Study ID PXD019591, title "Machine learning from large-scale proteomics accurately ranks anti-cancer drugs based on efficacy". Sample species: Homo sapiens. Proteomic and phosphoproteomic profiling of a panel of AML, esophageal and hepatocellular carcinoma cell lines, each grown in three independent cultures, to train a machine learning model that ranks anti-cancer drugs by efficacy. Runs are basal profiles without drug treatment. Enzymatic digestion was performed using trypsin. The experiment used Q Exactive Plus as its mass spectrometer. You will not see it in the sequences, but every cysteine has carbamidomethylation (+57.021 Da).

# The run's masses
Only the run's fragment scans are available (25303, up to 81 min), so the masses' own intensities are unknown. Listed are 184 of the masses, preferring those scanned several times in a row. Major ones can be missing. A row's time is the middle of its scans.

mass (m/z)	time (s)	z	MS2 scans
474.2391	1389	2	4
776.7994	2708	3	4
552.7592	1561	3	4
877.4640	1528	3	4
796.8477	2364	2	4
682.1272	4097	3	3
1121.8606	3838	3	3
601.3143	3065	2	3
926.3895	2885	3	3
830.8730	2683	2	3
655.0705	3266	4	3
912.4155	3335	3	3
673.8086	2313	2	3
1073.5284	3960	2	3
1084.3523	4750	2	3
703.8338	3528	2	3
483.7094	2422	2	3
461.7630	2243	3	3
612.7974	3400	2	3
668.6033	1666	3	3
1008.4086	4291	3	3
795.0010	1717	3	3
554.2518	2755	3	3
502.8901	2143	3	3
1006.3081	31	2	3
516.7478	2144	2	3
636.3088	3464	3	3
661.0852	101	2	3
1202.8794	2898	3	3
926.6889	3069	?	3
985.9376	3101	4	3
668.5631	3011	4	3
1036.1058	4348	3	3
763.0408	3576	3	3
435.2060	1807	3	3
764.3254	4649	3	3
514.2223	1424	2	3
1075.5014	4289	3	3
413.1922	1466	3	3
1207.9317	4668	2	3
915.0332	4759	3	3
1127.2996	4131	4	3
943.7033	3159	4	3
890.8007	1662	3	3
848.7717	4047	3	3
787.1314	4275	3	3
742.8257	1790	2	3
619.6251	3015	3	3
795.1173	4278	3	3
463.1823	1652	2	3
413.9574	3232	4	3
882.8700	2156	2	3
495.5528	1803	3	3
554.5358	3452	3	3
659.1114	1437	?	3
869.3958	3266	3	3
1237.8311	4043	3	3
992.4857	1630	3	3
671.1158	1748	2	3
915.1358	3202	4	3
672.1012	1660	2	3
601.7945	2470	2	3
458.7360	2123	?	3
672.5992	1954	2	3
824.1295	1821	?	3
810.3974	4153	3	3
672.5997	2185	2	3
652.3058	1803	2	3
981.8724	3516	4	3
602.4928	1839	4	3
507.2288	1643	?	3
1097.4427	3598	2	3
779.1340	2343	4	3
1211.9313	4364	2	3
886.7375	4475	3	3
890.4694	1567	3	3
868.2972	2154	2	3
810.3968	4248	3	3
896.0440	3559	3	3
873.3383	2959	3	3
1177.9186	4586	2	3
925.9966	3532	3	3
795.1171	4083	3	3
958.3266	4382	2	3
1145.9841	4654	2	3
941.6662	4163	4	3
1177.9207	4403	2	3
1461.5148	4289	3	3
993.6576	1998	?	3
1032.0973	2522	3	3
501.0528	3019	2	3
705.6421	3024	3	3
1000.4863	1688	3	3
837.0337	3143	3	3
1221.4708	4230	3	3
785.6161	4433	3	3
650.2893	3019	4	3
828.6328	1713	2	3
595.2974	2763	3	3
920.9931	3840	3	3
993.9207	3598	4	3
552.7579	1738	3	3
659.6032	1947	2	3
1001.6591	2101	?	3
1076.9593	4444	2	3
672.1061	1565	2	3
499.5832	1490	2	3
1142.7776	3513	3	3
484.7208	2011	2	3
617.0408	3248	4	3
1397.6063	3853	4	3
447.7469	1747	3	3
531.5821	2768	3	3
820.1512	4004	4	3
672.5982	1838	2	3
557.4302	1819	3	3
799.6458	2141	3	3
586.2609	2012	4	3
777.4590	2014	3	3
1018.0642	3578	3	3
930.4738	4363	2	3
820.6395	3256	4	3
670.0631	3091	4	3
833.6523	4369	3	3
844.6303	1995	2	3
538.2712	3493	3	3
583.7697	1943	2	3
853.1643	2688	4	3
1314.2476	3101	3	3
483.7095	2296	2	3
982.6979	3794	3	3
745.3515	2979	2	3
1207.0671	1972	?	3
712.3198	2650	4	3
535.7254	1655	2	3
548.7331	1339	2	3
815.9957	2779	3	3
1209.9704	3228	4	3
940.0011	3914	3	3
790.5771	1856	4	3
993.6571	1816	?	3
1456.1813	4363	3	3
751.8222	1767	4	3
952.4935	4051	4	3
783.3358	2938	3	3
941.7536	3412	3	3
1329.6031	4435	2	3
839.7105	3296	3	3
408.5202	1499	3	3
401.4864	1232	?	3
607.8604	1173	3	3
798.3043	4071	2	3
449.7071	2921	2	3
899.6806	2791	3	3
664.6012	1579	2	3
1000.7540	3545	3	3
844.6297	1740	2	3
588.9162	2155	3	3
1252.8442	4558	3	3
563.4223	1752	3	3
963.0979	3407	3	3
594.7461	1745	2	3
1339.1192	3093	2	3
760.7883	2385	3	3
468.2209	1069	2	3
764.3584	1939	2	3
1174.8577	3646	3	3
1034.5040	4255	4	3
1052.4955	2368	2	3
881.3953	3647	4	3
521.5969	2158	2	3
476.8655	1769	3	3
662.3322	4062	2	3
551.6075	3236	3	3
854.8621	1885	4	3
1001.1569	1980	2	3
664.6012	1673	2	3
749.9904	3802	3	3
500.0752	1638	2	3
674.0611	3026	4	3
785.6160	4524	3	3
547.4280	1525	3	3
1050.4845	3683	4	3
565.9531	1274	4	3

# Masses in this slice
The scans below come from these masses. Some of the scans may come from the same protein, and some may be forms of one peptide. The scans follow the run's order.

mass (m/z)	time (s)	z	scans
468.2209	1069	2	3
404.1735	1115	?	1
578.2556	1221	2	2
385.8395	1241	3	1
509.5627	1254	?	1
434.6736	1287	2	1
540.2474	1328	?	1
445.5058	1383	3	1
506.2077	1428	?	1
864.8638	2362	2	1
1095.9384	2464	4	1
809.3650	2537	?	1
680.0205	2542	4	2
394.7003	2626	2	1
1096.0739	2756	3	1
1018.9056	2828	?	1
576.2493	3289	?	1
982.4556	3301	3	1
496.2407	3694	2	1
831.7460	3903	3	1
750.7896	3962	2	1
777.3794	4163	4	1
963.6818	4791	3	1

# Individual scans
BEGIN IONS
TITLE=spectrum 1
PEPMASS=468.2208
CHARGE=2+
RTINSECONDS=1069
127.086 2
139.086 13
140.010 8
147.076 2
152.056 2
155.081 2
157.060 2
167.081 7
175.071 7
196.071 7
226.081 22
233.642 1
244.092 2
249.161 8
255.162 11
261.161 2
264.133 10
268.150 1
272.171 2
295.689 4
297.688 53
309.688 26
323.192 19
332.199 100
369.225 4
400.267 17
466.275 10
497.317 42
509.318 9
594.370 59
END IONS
Identified fragments: y3 400.267 | y4 497.317 | y4²⁺ 249.161 | y5 594.370 | y5²⁺ 297.688 | b2 175.071 | y6-H3PO4²⁺ 332.199 | b2-H2O 157.060 | b3-H3PO4 244.092 | a2 147.076
Possible peptides:
1) SSS(ph)PPPRK [0.80]
From: Thyroid hormone receptor-associated protein 3 (THRAP3, Q9Y2W1), if the peptide is right

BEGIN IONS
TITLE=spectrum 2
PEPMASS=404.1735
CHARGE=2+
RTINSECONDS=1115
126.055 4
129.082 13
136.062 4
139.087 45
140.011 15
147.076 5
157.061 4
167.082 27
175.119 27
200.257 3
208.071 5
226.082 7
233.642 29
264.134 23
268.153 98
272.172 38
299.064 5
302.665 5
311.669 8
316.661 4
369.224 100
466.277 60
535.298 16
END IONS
Identified fragments: y1 175.119 | y2 272.172 | y3 369.224 | y4 466.277 | y4²⁺ 233.642 | y5-H3PO4 535.298 | y5-H3PO4²⁺ 268.153 | y6-H3PO4²⁺ 311.669 | b2-H2O 157.061 | a2 147.076
Possible peptides:
1) SSS(ph)PPPR [0.98]
From: Thyroid hormone receptor-associated protein 3 (THRAP3, Q9Y2W1)

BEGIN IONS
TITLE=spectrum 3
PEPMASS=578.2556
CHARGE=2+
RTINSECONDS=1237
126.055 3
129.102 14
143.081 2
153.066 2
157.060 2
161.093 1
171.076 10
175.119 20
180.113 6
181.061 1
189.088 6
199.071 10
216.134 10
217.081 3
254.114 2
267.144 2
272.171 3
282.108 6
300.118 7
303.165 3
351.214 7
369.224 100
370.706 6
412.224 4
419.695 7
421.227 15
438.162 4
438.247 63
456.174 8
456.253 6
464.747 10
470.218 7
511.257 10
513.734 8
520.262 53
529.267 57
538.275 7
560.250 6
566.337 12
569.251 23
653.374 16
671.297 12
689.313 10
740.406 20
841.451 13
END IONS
Identified fragments: y1 175.119 | y2 272.171 | y3 369.224 | y7²⁺ 419.695 | y8²⁺ 470.218 | y9²⁺ 513.734 | b2 217.081 | y3-H2O 351.214 | y4-H3PO4 438.247 | y5-H3PO4 566.337 | y6-H3PO4 653.374 | y7-H3PO4 740.406 | y7-H3PO4²⁺ 370.706 | y8-H3PO4 841.451 | y8-H3PO4²⁺ 421.227 | y9-H3PO4²⁺ 464.747 | b2-H2O 199.071 | b3-H2O 300.118 | b7-H3PO4 689.313 | a2 189.088 | precursor-H3PO4²⁺ 529.267 | precursor-H2O²⁺ 569.251 | int SK 216.134 | int SSK 303.165
Possible peptides:
1) ESTSSKS(ph)PPR [0.95]
From: General transcription factor II-I (GTF2I, P78347)

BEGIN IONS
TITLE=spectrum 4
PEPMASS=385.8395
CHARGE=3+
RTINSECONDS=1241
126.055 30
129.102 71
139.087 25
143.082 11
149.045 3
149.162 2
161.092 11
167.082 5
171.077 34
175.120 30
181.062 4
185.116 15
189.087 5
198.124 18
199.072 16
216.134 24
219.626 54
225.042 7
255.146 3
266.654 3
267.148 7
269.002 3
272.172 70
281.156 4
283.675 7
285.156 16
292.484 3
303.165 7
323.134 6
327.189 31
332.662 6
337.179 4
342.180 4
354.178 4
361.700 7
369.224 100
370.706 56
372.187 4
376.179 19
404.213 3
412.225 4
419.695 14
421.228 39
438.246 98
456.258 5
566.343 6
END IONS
The same neutral mass as scan 3, at another charge and at about the same time. Shared peaks include that scan's y1, y2, y3 and y7²⁺.
Identified fragments: y1 175.120 | y2 272.172 | y3 369.224 | y3²⁺ 185.116 | y5²⁺ 332.662 | y6²⁺ 376.179 | y7²⁺ 419.695 | y2-NH3 255.146 | y4-H3PO4 438.246 | y4-H3PO4²⁺ 219.626 | y5-H3PO4 566.343 | y5-H3PO4²⁺ 283.675 | y6-H3PO4²⁺ 327.189 | y7-H3PO4²⁺ 370.706 | y8-H3PO4²⁺ 421.228 | b2-H2O 199.072 | a2 189.087 | int SK-H2O 198.124 | int SK 216.134 | int SSK-H2O 285.156 | int SSK 303.165 | int TSSK 404.213
Possible peptides:
1) ESTSSKS(ph)PPR [0.99]
From: General transcription factor II-I (GTF2I, P78347)

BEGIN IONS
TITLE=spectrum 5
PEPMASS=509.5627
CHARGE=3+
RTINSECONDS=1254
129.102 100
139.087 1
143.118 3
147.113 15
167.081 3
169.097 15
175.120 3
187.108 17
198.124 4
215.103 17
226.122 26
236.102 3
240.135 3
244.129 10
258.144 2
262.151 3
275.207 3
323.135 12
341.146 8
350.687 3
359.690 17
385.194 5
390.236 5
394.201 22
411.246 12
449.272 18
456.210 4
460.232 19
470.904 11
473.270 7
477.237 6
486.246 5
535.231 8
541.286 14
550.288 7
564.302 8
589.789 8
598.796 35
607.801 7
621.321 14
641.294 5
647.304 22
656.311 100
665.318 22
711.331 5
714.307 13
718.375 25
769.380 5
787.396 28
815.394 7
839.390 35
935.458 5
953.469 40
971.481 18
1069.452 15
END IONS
Identified fragments: y1 147.113 | y2 275.207 | y4 449.272 | y5 564.302 | y6 621.321 | y7 718.375 | y7²⁺ 359.690 | y10 1069.452 | y10²⁺ 535.231 | y13²⁺ 714.307 | b2 215.103 | y1-H2O 129.102 | y7-H2O²⁺ 350.687 | y8-H3PO4 787.396 | y8-H3PO4²⁺ 394.201 | y10-H3PO4 971.481 | y10-H3PO4²⁺ 486.246 | y11-H3PO4²⁺ 550.288 | y12-H3PO4²⁺ 607.801 | y13-H3PO4²⁺ 665.318 | b7-H3PO4 711.331 | a2 187.108 | int DDKP 456.210
Possible peptides:
1) VDDKPSS(ph)PGDSSKK [0.98]
From: Chromobox protein homolog 8 (CBX8, Q9HC52)

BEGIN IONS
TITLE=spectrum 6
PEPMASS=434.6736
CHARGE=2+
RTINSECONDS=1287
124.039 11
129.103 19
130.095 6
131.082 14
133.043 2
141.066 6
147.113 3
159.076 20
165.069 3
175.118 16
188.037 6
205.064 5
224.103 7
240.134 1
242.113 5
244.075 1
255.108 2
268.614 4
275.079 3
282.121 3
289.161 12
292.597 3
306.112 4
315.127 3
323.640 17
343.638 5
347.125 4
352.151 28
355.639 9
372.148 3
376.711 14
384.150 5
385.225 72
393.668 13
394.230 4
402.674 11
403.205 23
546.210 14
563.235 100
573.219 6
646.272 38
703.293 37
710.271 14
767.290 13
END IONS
Identified fragments: y1 175.118 | y2 289.161 | y3 403.205 | y4 563.235 | y4²⁺ 282.121 | y5 710.271 | y5²⁺ 355.639 | y6 767.290 | y6²⁺ 384.150 | b2 159.076 | b3 306.112 | y4-NH3 546.210 | y5-CH4SO 646.272 | y5-CH4SO²⁺ 323.640 | y5-NH3²⁺ 347.125 | y6-CH4SO 703.293 | y6-CH4SO²⁺ 352.151 | b2-H2O 141.066 | b3-CH4SO 242.113 | a2 131.082 | precursor-CH4SO²⁺ 402.674 | int GM(ox) 205.064 | int CN 275.079 | imm C(cam) 133.043
Possible peptides:
1) TGM(ox)CNNR [0.99]
From: Myeloperoxidase (MPO, P05164)

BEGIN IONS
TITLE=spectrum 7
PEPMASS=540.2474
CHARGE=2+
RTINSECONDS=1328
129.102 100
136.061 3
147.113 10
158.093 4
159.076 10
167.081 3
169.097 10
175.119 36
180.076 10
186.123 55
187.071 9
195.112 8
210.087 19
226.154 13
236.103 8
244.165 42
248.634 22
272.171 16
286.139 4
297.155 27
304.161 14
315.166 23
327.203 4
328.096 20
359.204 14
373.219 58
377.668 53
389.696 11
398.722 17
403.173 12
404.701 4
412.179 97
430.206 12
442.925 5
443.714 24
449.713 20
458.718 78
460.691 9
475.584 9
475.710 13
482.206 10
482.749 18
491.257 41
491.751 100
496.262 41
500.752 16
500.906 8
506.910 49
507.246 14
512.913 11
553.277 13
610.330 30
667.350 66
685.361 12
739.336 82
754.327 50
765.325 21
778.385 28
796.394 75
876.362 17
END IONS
Identified fragments: y1 175.119 | y3 373.219 | y7 765.325 | b2 186.123 | b3 315.166 | y1-NH3 158.093 | y6-H3PO4 610.330 | y7-H3PO4 667.350 | y8-H3PO4 796.394 | y8-H2O 876.362 | b2-NH3 169.097 | b3-H2O 297.155 | precursor-H3PO4²⁺ 491.257
Possible peptides:
1) GKEGPGT(ph)PTR [0.98]
From: Zinc finger and BTB domain-containing protein 16 (ZBTB16, Q05516)

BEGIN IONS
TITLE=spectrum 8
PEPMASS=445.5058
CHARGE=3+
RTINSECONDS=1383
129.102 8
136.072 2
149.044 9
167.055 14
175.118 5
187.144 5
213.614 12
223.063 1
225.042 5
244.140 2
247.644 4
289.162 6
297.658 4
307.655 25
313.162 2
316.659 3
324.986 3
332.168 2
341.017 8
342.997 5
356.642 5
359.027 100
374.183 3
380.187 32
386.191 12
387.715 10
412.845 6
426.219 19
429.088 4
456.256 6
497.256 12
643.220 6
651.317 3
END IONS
Identified fragments: y1 175.118 | y2 289.162 | y3 426.219 | y3²⁺ 213.614 | y4 497.256 | y5²⁺ 297.658 | b2 244.140 | y6-H3PO4²⁺ 332.168 | b3-H3PO4 313.162 | b5-H3PO4 643.220 | precursor-H3PO4³⁺ 412.845
Possible peptides:
1) SRS(ph)YS(ph)PAHNR [0.70]
2) SRSY(ph)S(ph)PAHNR [0.20]
3) S(ph)RSYS(ph)PAHNR [0.05]
From: Thyroid hormone receptor-associated protein 3 (THRAP3, Q9Y2W1)

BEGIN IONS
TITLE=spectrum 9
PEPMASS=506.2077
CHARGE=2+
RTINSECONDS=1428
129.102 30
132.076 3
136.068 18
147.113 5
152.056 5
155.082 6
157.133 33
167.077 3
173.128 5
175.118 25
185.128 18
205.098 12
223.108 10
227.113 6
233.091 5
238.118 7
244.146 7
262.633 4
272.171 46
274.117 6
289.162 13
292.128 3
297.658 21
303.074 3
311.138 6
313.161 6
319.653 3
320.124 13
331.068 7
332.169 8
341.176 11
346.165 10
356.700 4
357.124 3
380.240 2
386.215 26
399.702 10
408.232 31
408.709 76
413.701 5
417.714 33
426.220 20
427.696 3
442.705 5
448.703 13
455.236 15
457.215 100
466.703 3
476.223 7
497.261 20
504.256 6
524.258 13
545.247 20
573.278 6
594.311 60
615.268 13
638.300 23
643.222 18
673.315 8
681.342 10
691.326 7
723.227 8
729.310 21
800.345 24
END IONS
Identified fragments: y1 175.118 | y2 289.162 | y3 426.220 | y4 497.261 | y5 594.311 | y5²⁺ 297.658 | y6 681.342 | y6²⁺ 341.176 | b2 331.068 | y6-H2O²⁺ 332.169 | y7-H2O²⁺ 413.701 | b2-H3PO4 233.091 | b3-H3PO4 320.124 | a2 303.074 | precursor-H3PO4²⁺ 457.215
Possible peptides:
1) S(ph)YSPAHNR [0.95]
From: Thyroid hormone receptor-associated protein 3 (THRAP3, Q9Y2W1)

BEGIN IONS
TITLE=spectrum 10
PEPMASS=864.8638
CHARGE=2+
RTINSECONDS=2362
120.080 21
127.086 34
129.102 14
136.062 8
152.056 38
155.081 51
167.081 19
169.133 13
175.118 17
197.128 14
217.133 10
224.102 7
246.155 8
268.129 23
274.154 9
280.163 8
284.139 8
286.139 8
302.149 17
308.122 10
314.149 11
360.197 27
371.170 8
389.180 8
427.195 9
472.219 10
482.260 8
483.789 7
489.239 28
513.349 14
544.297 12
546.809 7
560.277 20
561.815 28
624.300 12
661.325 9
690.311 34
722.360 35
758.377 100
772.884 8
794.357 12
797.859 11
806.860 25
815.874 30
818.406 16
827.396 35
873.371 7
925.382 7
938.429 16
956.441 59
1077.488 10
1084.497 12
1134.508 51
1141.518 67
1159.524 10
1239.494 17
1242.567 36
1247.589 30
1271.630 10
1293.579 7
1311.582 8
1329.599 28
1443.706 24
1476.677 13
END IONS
Identified fragments: y1 175.118 | y2 246.155 | y3 360.197 | y4 489.239 | y5 560.277 | y6 661.325 | y7 758.377 | y8 925.382 | y11 1239.494 | b2 155.081 | b3 302.149 | b4 389.180 | y8-H3PO4 827.396 | y9-H3PO4 956.441 | y10-H3PO4 1084.497 | y11-H3PO4 1141.518 | y12-H3PO4 1242.567 | y13-H3PO4 1329.599 | y14-H3PO4 1476.677 | b3-H2O 284.139 | b4-H2O 371.170 | b5-H2O 472.219 | b9-H3PO4 873.371 | a2 127.086 | a3 274.154 | precursor-H3PO4²⁺ 815.874 | imm F 120.080
Possible peptides:
1) GPFSTGQES(ph)PTAENAR [0.99]
From: Ribosomal biogenesis protein LAS1L (LAS1L, Q9Y4W2)

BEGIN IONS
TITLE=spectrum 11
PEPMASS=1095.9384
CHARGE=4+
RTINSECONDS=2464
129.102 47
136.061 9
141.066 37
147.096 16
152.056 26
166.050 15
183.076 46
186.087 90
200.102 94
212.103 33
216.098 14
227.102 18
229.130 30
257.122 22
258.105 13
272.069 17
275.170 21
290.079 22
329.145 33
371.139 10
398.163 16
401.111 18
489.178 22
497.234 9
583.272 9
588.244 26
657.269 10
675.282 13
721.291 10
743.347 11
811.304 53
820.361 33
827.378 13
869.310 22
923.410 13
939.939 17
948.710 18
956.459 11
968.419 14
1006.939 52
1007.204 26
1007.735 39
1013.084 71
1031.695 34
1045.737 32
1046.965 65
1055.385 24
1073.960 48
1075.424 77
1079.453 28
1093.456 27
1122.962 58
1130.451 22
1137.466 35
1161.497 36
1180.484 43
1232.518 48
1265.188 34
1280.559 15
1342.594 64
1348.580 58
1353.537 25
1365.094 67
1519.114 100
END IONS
Identified fragments: y3 275.170 | y7 811.304 | y9 1055.385 | y27³⁺ 1045.737 | y34³⁺ 1265.188 | b2 200.102 | b3 329.145 | b4 489.178 | b5 588.244 | b6 675.282 | y1-H2O 129.102 | y15-H3PO4²⁺ 869.310 | y19-H3PO4²⁺ 1075.424 | y24-H3PO4²⁺ 1353.537 | y27-H3PO4²⁺ 1519.114 | b2-NH3 183.076 | b6-H2O 657.269
Possible peptides:
1) AQECVSQASSPTPPHGYAHQPALMHSES(ph)MEEDCSCEGAK [0.50]
2) AQECVSQASSPTPPHGYAHQPALMHS(ph)ESMEEDCSCEGAK [0.40]
From: Serine/threonine-protein kinase SIK3 (SIK3, Q9Y2K2)

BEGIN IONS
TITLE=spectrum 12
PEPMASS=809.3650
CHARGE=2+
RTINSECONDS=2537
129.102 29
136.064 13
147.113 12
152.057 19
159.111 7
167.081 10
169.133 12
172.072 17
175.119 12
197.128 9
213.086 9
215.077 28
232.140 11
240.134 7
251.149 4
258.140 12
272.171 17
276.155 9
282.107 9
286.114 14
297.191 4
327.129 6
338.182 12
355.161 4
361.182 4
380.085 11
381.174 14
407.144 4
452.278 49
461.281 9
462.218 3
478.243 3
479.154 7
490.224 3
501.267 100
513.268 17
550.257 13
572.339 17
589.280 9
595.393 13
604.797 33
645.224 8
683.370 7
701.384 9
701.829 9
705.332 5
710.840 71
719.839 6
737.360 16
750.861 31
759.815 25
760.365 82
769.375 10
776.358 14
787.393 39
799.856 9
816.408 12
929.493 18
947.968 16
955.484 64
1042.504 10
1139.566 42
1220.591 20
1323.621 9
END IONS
Identified fragments: y1 175.119 | y2 232.140 | y3 361.182 | y4 490.224 | y7 787.393 | y9 955.484 | y9²⁺ 478.243 | y10 1042.504 | y11 1139.566 | y14²⁺ 759.815 | b2 197.128 | b4 479.154 | y7-H2O 769.375 | y12-H3PO4²⁺ 604.797 | y13-H3PO4 1323.621 | y14-H3PO4²⁺ 710.840 | b4-H3PO4 381.174 | b6-H2O 645.224 | a2 169.133 | precursor-H3PO4²⁺ 760.365 | int PD 213.086 | int PDS(ph) 380.085
Possible peptides:
1) VPDS(ph)PSPAPSLEEGR [0.99]
From: Dachshund homolog 1 (DACH1, Q9UI36)

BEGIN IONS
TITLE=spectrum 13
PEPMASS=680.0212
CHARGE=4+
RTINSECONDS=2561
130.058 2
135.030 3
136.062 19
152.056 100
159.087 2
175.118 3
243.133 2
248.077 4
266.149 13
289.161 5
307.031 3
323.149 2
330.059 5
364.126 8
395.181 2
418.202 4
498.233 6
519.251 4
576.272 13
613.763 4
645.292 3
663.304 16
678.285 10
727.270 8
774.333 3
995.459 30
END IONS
Identified fragments: y1 175.118 | y2 289.161 | y3 418.202 | y4 519.251 | y5 576.272 | y6 663.304 | b3 395.181 | b12²⁺ 727.270 | y6-H2O 645.292 | y6-H2O²⁺ 323.149 | y7-H2O 774.333 | b11-H3PO4²⁺ 613.763 | b12-H3PO4²⁺ 678.285
Possible peptides:
1) WAHDKFS(ph)GEEGEIEDDESGTENR [0.90]
From: Thyroid hormone receptor-associated protein 3 (THRAP3, Q9Y2W1)

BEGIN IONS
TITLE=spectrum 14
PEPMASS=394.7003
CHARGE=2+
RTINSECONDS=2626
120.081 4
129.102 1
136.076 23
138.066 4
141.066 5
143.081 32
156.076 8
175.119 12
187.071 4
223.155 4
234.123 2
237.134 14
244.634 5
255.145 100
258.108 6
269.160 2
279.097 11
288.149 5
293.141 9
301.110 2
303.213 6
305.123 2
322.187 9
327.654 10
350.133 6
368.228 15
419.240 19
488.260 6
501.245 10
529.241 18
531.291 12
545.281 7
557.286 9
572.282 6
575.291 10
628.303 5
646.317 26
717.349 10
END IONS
Identified fragments: y2 255.145 | y3 368.228 | y4 531.291 | y5 646.317 | y6 717.349 | b2 143.081 | b3 258.108 | y2-H2O 237.134 | y5-H2O 628.303 | int AD 187.071 | int DY 279.097 | int ADY 350.133 | int DYLH 529.241 | imm Y 136.076
Possible peptides:
1) AADYLHV [0.99]
From: Myeloperoxidase (MPO, P05164)

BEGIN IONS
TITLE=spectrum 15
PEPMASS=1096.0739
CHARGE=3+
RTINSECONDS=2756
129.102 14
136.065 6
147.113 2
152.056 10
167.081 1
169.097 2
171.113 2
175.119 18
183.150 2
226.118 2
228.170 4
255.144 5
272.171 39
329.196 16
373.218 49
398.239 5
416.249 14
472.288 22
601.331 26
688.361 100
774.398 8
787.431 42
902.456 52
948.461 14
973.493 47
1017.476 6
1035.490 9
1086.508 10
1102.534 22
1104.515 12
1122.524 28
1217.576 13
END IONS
Identified fragments: y1 175.119 | y2 272.171 | y3 373.218 | y4 472.288 | y5 601.331 | y6 688.361 | y7 787.431 | y8 902.456 | y9 973.493 | y10 1102.534 | b2 228.170 | b4 416.249 | b8 774.398 | b10 948.461 | b11 1035.490 | b12 1122.524 | y2-NH3 255.144 | b4-H2O 398.239 | b11-H2O 1017.476 | b12-H2O 1104.515
Possible peptides:
1) KVTSPSSSSSSSSS(ph)DS(ph)ES(ph)DDEADVSEVTPR [0.25]
2) KVTSPSSSSSSSS(ph)SDS(ph)ES(ph)DDEADVSEVTPR [0.20]
3) KVTSPSSSSSSSS(ph)S(ph)DSES(ph)DDEADVSEVTPR [0.15]
4) KVTSPSSSSSSSS(ph)S(ph)DS(ph)ESDDEADVSEVTPR [0.15]
From: Isoform 2 of NADH dehydrogenase [ubiquinone] flavoprotein 3, mitochondrial (NDUFV3, P56181-2), if the peptide is right

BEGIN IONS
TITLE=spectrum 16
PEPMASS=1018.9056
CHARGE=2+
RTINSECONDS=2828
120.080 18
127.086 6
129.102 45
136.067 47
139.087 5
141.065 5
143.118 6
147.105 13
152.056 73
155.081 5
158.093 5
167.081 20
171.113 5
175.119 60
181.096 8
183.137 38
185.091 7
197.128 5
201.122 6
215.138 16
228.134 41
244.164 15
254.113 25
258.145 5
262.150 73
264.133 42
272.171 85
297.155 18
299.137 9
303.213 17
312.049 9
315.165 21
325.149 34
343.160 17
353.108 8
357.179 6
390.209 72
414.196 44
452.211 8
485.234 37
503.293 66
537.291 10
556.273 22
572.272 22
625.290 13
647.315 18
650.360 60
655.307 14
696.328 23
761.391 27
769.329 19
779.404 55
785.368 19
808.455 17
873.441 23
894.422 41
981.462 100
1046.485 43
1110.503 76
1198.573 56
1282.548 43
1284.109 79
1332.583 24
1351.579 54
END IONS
Identified fragments: y1 175.119 | y2 262.150 | y3 390.209 | y4 503.293 | y5 650.360 | y6 779.404 | y7 894.422 | y8 981.462 | y9 1110.503 | y11 1282.548 | b2 228.134 | b3 315.165 | y1-NH3 158.093 | y6-H2O 761.391 | y12-H3PO4 1351.579 | y14-H3PO4²⁺ 769.329 | b3-H2O 297.155 | imm F 120.080
Possible peptides:
1) INSSGES(ph)GDESDEFLQSR [0.98]
From: Eukaryotic translation initiation factor 5B (EIF5B, O60841)

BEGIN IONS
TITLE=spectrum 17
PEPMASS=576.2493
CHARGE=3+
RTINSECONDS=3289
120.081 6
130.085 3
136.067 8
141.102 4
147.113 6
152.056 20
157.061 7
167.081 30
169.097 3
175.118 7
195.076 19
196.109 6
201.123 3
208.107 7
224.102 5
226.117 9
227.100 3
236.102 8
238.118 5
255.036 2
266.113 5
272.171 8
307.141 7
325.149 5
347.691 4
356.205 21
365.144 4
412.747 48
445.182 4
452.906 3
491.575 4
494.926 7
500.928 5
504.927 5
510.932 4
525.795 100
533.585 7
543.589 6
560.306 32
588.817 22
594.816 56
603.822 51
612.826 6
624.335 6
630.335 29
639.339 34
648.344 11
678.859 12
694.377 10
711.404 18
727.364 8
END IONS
Identified fragments: y1 175.118 | y2 272.171 | y5 711.404 | y5²⁺ 356.205 | y6²⁺ 412.747 | y8²⁺ 525.795 | y12³⁺ 491.575 | b2 255.036 | y5-NH3 694.377 | y5-NH3²⁺ 347.691 | y9-H3PO4²⁺ 560.306 | y10-H3PO4²⁺ 603.822 | y11-H3PO4²⁺ 639.339 | b2-H3PO4 157.061 | b4-H3PO4 325.149 | precursor-H3PO4³⁺ 543.589 | int PA-CO 141.102 | int PA 169.097
Possible peptides:
1) SS(ph)PASS(ph)PELPWRPR [0.70]
2) S(ph)SPASS(ph)PELPWRPR [0.30]
From: Protein FAM53C (FAM53C, Q9NYF3)

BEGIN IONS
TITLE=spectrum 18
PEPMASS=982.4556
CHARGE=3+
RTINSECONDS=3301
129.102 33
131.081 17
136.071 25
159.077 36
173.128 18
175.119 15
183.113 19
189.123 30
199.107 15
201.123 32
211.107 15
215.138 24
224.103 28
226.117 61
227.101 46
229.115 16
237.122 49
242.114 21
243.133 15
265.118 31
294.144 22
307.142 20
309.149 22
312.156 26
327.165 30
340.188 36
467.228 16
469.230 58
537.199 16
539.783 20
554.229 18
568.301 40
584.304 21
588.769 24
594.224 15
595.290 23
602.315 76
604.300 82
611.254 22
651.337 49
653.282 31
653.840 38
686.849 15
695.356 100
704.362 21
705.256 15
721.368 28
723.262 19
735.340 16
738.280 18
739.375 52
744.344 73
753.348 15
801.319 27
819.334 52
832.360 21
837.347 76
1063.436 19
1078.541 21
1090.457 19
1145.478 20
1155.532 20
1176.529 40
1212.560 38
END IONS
Identified fragments: y2 189.123 | y6 602.315 | y11 1155.532 | y12 1212.560 | b3 242.114 | b7 738.280 | b8 837.347 | b10 1063.436 | b11 1176.529 | b11²⁺ 588.769 | b12²⁺ 653.282 | b14²⁺ 753.348 | y6-H2O 584.304 | b3-H2O 224.103 | b8-H3PO4 739.375 | b8-H2O 819.334 | b11-H3PO4 1078.541 | b11-H3PO4²⁺ 539.783 | b12-H3PO4²⁺ 604.300 | b13-H3PO4²⁺ 653.840 | b14-H3PO4²⁺ 704.362 | b14-H2O²⁺ 744.344 | int SA-CO 131.081 | int SA 159.077 | int VT-CO 173.128 | int VT-H2O 183.113 | int PE-CO 199.107 | int VT 201.123 | int EI-CO 215.138 | int PQ 226.117 | int PE 227.101 | int EI 243.133 | int PQT 327.165 | int PEI 340.188 | int PEIE 469.230 | int PNNNN 554.229 | int PEIEV 568.301
Possible peptides:
1) SPGSNS(ph)KVPEIEVTVEGPNNNNPQTSAV [0.30]
2) SPGS(ph)NSKVPEIEVTVEGPNNNNPQTSAV [0.30]
3) S(ph)PGSNSKVPEIEVTVEGPNNNNPQTSAV [0.25]
From: General transcription factor II-I (GTF2I, P78347)

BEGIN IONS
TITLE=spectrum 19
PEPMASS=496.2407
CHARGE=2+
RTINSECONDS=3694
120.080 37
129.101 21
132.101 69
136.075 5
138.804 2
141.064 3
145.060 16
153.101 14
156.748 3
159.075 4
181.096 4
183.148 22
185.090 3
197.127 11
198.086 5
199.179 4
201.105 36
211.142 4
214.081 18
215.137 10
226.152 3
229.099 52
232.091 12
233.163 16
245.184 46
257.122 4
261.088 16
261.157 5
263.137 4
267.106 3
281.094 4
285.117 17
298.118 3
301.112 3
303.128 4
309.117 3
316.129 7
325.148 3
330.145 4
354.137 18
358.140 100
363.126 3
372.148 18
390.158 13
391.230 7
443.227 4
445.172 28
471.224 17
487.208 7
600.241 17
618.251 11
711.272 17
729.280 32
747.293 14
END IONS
Identified fragments: y1 132.101 | y2 245.184 | b2 145.060 | b3 232.091 | b4 303.128 | b5 390.158 | b6 487.208 | b7 618.251 | b8 747.293 | b3-H2O 214.081 | b4-H2O 285.117 | b5-H2O 372.148 | b7-H2O 600.241 | b8-H2O 729.280 | int SPM-H2O 298.118 | int SPM 316.129 | int PME 358.140 | int SPME 445.172 | int PMEL 471.224
Possible peptides:
1) SGSASPMELL [0.99]
From: Myeloperoxidase (MPO, P05164)

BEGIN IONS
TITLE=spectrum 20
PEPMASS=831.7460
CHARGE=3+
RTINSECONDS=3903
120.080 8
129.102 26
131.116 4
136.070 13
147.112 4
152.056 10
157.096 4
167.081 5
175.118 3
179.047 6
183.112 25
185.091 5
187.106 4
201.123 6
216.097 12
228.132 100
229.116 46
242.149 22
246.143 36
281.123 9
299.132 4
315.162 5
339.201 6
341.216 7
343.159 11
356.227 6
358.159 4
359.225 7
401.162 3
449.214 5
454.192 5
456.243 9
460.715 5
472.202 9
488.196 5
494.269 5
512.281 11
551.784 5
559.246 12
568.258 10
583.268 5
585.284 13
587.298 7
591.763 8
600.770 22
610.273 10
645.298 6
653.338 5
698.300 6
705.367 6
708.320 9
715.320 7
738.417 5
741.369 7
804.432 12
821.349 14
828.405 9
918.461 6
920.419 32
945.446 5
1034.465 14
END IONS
Identified fragments: y2 246.143 | y3 359.225 | b3 356.227 | b7 821.349 | b8 920.419 | b8²⁺ 460.715 | b9 1034.465 | b10²⁺ 568.258 | y2-H2O 228.132 | y2-NH3 229.116 | y3-H2O 341.216 | b3-NH3 339.201 | b5-H3PO4 512.281 | b10-H2O²⁺ 559.246 | b11-NH3²⁺ 610.273 | b12-H2O²⁺ 645.298 | int ASG 216.097 | int INS 315.162 | int DLN 343.159 | int EDL 358.159 | int GVED 401.162 | int DLNI 456.243 | int EDLN 472.202
Possible peptides:
1) KINSS(ph)PNVNTTASGVEDLNIIQV [0.70]
2) KINS(ph)SPNVNTTASGVEDLNIIQV [0.20]
From: General transcription factor II-I (GTF2I, P78347)

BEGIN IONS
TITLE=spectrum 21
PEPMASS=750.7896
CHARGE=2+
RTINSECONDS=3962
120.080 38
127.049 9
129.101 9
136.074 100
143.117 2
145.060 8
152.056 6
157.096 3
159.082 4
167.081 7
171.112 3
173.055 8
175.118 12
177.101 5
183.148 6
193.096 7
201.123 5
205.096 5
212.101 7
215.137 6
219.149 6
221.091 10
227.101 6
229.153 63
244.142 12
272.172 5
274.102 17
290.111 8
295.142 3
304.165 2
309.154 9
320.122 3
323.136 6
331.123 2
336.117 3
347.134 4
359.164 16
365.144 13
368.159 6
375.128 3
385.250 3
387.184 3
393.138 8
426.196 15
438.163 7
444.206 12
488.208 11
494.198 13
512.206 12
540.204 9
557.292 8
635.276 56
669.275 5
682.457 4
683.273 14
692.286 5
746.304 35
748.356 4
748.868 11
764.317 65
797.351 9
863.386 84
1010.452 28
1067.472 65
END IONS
Identified fragments: no ion series assigned
Possible peptides: none found

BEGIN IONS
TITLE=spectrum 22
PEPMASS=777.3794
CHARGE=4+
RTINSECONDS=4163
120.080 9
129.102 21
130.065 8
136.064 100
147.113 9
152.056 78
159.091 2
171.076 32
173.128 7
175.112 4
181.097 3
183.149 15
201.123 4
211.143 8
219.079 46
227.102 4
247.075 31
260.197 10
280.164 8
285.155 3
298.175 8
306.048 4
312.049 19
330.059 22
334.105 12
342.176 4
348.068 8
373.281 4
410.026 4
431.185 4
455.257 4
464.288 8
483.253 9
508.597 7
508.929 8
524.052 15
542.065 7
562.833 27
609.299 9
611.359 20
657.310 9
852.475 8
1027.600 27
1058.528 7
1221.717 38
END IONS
Identified fragments: y1 147.113 | y2 260.197 | y3 373.281 | y9 1027.600 | y10²⁺ 562.833 | y11 1221.717 | y11²⁺ 611.359 | b2 247.075 | b3 334.105 | y1-H2O 129.102 | y16-H3PO4²⁺ 852.475 | a2 219.079 | int SPL-H2O 280.164 | int SPL 298.175 | int PLSETE 657.310
Possible peptides:
1) DMSPLSETEMALGKDVT(ph)PPPETEVVLIK [0.75]
2) DMSPLS(ph)ETEMALGKDVTPPPETEVVLIK [0.05]
From: Microtubule-associated protein 4 (MAP4, P27816)

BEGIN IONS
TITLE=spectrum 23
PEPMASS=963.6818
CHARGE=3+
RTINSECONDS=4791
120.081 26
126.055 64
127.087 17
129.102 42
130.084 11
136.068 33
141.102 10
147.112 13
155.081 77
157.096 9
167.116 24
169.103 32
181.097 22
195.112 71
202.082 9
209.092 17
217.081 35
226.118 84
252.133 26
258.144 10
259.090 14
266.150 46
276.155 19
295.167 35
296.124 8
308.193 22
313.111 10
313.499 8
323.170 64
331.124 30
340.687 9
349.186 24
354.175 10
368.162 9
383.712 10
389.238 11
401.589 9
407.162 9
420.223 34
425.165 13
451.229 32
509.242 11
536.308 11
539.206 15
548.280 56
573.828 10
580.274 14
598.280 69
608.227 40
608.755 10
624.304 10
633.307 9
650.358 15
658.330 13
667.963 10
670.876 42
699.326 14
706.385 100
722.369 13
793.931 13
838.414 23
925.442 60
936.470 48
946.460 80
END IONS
Identified fragments: y1 147.112 | y2 276.155 | y3 389.238 | y4 536.308 | y7 838.414 | y8 925.442 | b2 209.092 | b3 296.124 | b4 425.165 | b5 539.206 | y1-H2O 129.102 | y1-NH3 130.084 | y2-H2O 258.144 | b6-H3PO4 608.227 | a2 181.097 | imm F 120.081
Possible peptides:
1) (pyro)-QPSENS(ph)VTDSNSDS(ph)EDESGMNFLEK [0.20]
2) (pyro)-QPSENS(ph)VTDS(ph)NSDSEDESGMNFLEK [0.15]
3) (pyro)-QPSENS(ph)VTDSNS(ph)DSEDESGMNFLEK [0.15]
4) (pyro)-QPSENS(ph)VT(ph)DSNSDSEDESGMNFLEK [0.10]
From: Cell division cycle-associated protein 7 (CDCA7, Q9BWT1), if the peptide is right

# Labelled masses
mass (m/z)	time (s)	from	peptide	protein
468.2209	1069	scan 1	SSS(ph)PPPRK (uncertain)	THRAP3, if the peptide is right
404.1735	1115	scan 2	SSS(ph)PPPR	THRAP3
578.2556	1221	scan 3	ESTSSKS(ph)PPR	GTF2I
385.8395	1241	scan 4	ESTSSKS(ph)PPR	GTF2I
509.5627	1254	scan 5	VDDKPSS(ph)PGDSSKK	CBX8
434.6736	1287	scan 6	TGM(ox)CNNR	MPO
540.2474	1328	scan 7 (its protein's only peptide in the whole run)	GKEGPGT(ph)PTR	ZBTB16 (rests on one peptide)
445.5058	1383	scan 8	SRS(ph)YS(ph)PAHNR (site uncertain)	THRAP3
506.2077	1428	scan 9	S(ph)YSPAHNR	THRAP3
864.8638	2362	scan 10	GPFSTGQES(ph)PTAENAR	LAS1L
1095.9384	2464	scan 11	AQECVSQASSPTPPHGYAHQPALMHSES(ph)MEEDCSCEGAK (site uncertain)	SIK3
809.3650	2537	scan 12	VPDS(ph)PSPAPSLEEGR	DACH1
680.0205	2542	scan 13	WAHDKFS(ph)GEEGEIEDDESGTENR	THRAP3
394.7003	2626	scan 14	AADYLHV	MPO
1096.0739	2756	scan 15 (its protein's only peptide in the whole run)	KVTSPSSSSSSSSS(ph)DS(ph)ES(ph)DDEADVSEVTPR (only a guess)	NDUFV3, if the peptide is right (rests on one peptide)
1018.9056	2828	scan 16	INSSGES(ph)GDESDEFLQSR	EIF5B
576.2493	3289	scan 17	SS(ph)PASS(ph)PELPWRPR (site uncertain)	FAM53C
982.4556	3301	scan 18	SPGSNS(ph)KVPEIEVTVEGPNNNNPQTSAV (site uncertain)	GTF2I
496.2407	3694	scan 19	SGSASPMELL	MPO
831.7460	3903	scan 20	KINSS(ph)PNVNTTASGVEDLNIIQV (site uncertain)	GTF2I
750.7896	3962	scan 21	unknown	-
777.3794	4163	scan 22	DMSPLSETEMALGKDVT(ph)PPPETEVVLIK (site uncertain)	MAP4
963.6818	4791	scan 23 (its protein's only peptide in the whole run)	(pyro)-QPSENS(ph)VTDSNSDS(ph)EDESGMNFLEK (only a guess)	CDCA7, if the peptide is right (rests on one peptide)

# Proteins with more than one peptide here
- Scans 2, 8, 9 and 13: 4 peptides of Thyroid hormone receptor-associated protein 3 (THRAP3, Q9Y2W1). These scans cover residues 51-60, 533-539 and 922-944 of its 955 residues. Scan 1 may belong here too.
- Scans 3, 4, 18 and 20: 3 peptides of General transcription factor II-I (GTF2I, P78347). These scans cover residues 674-701 and 817-849 of its 998 residues.
- Scans 6, 14 and 19: 3 peptides of Myeloperoxidase (MPO, P05164). These scans cover residues 90-99, 115-121 and 177-183 of its 745 residues.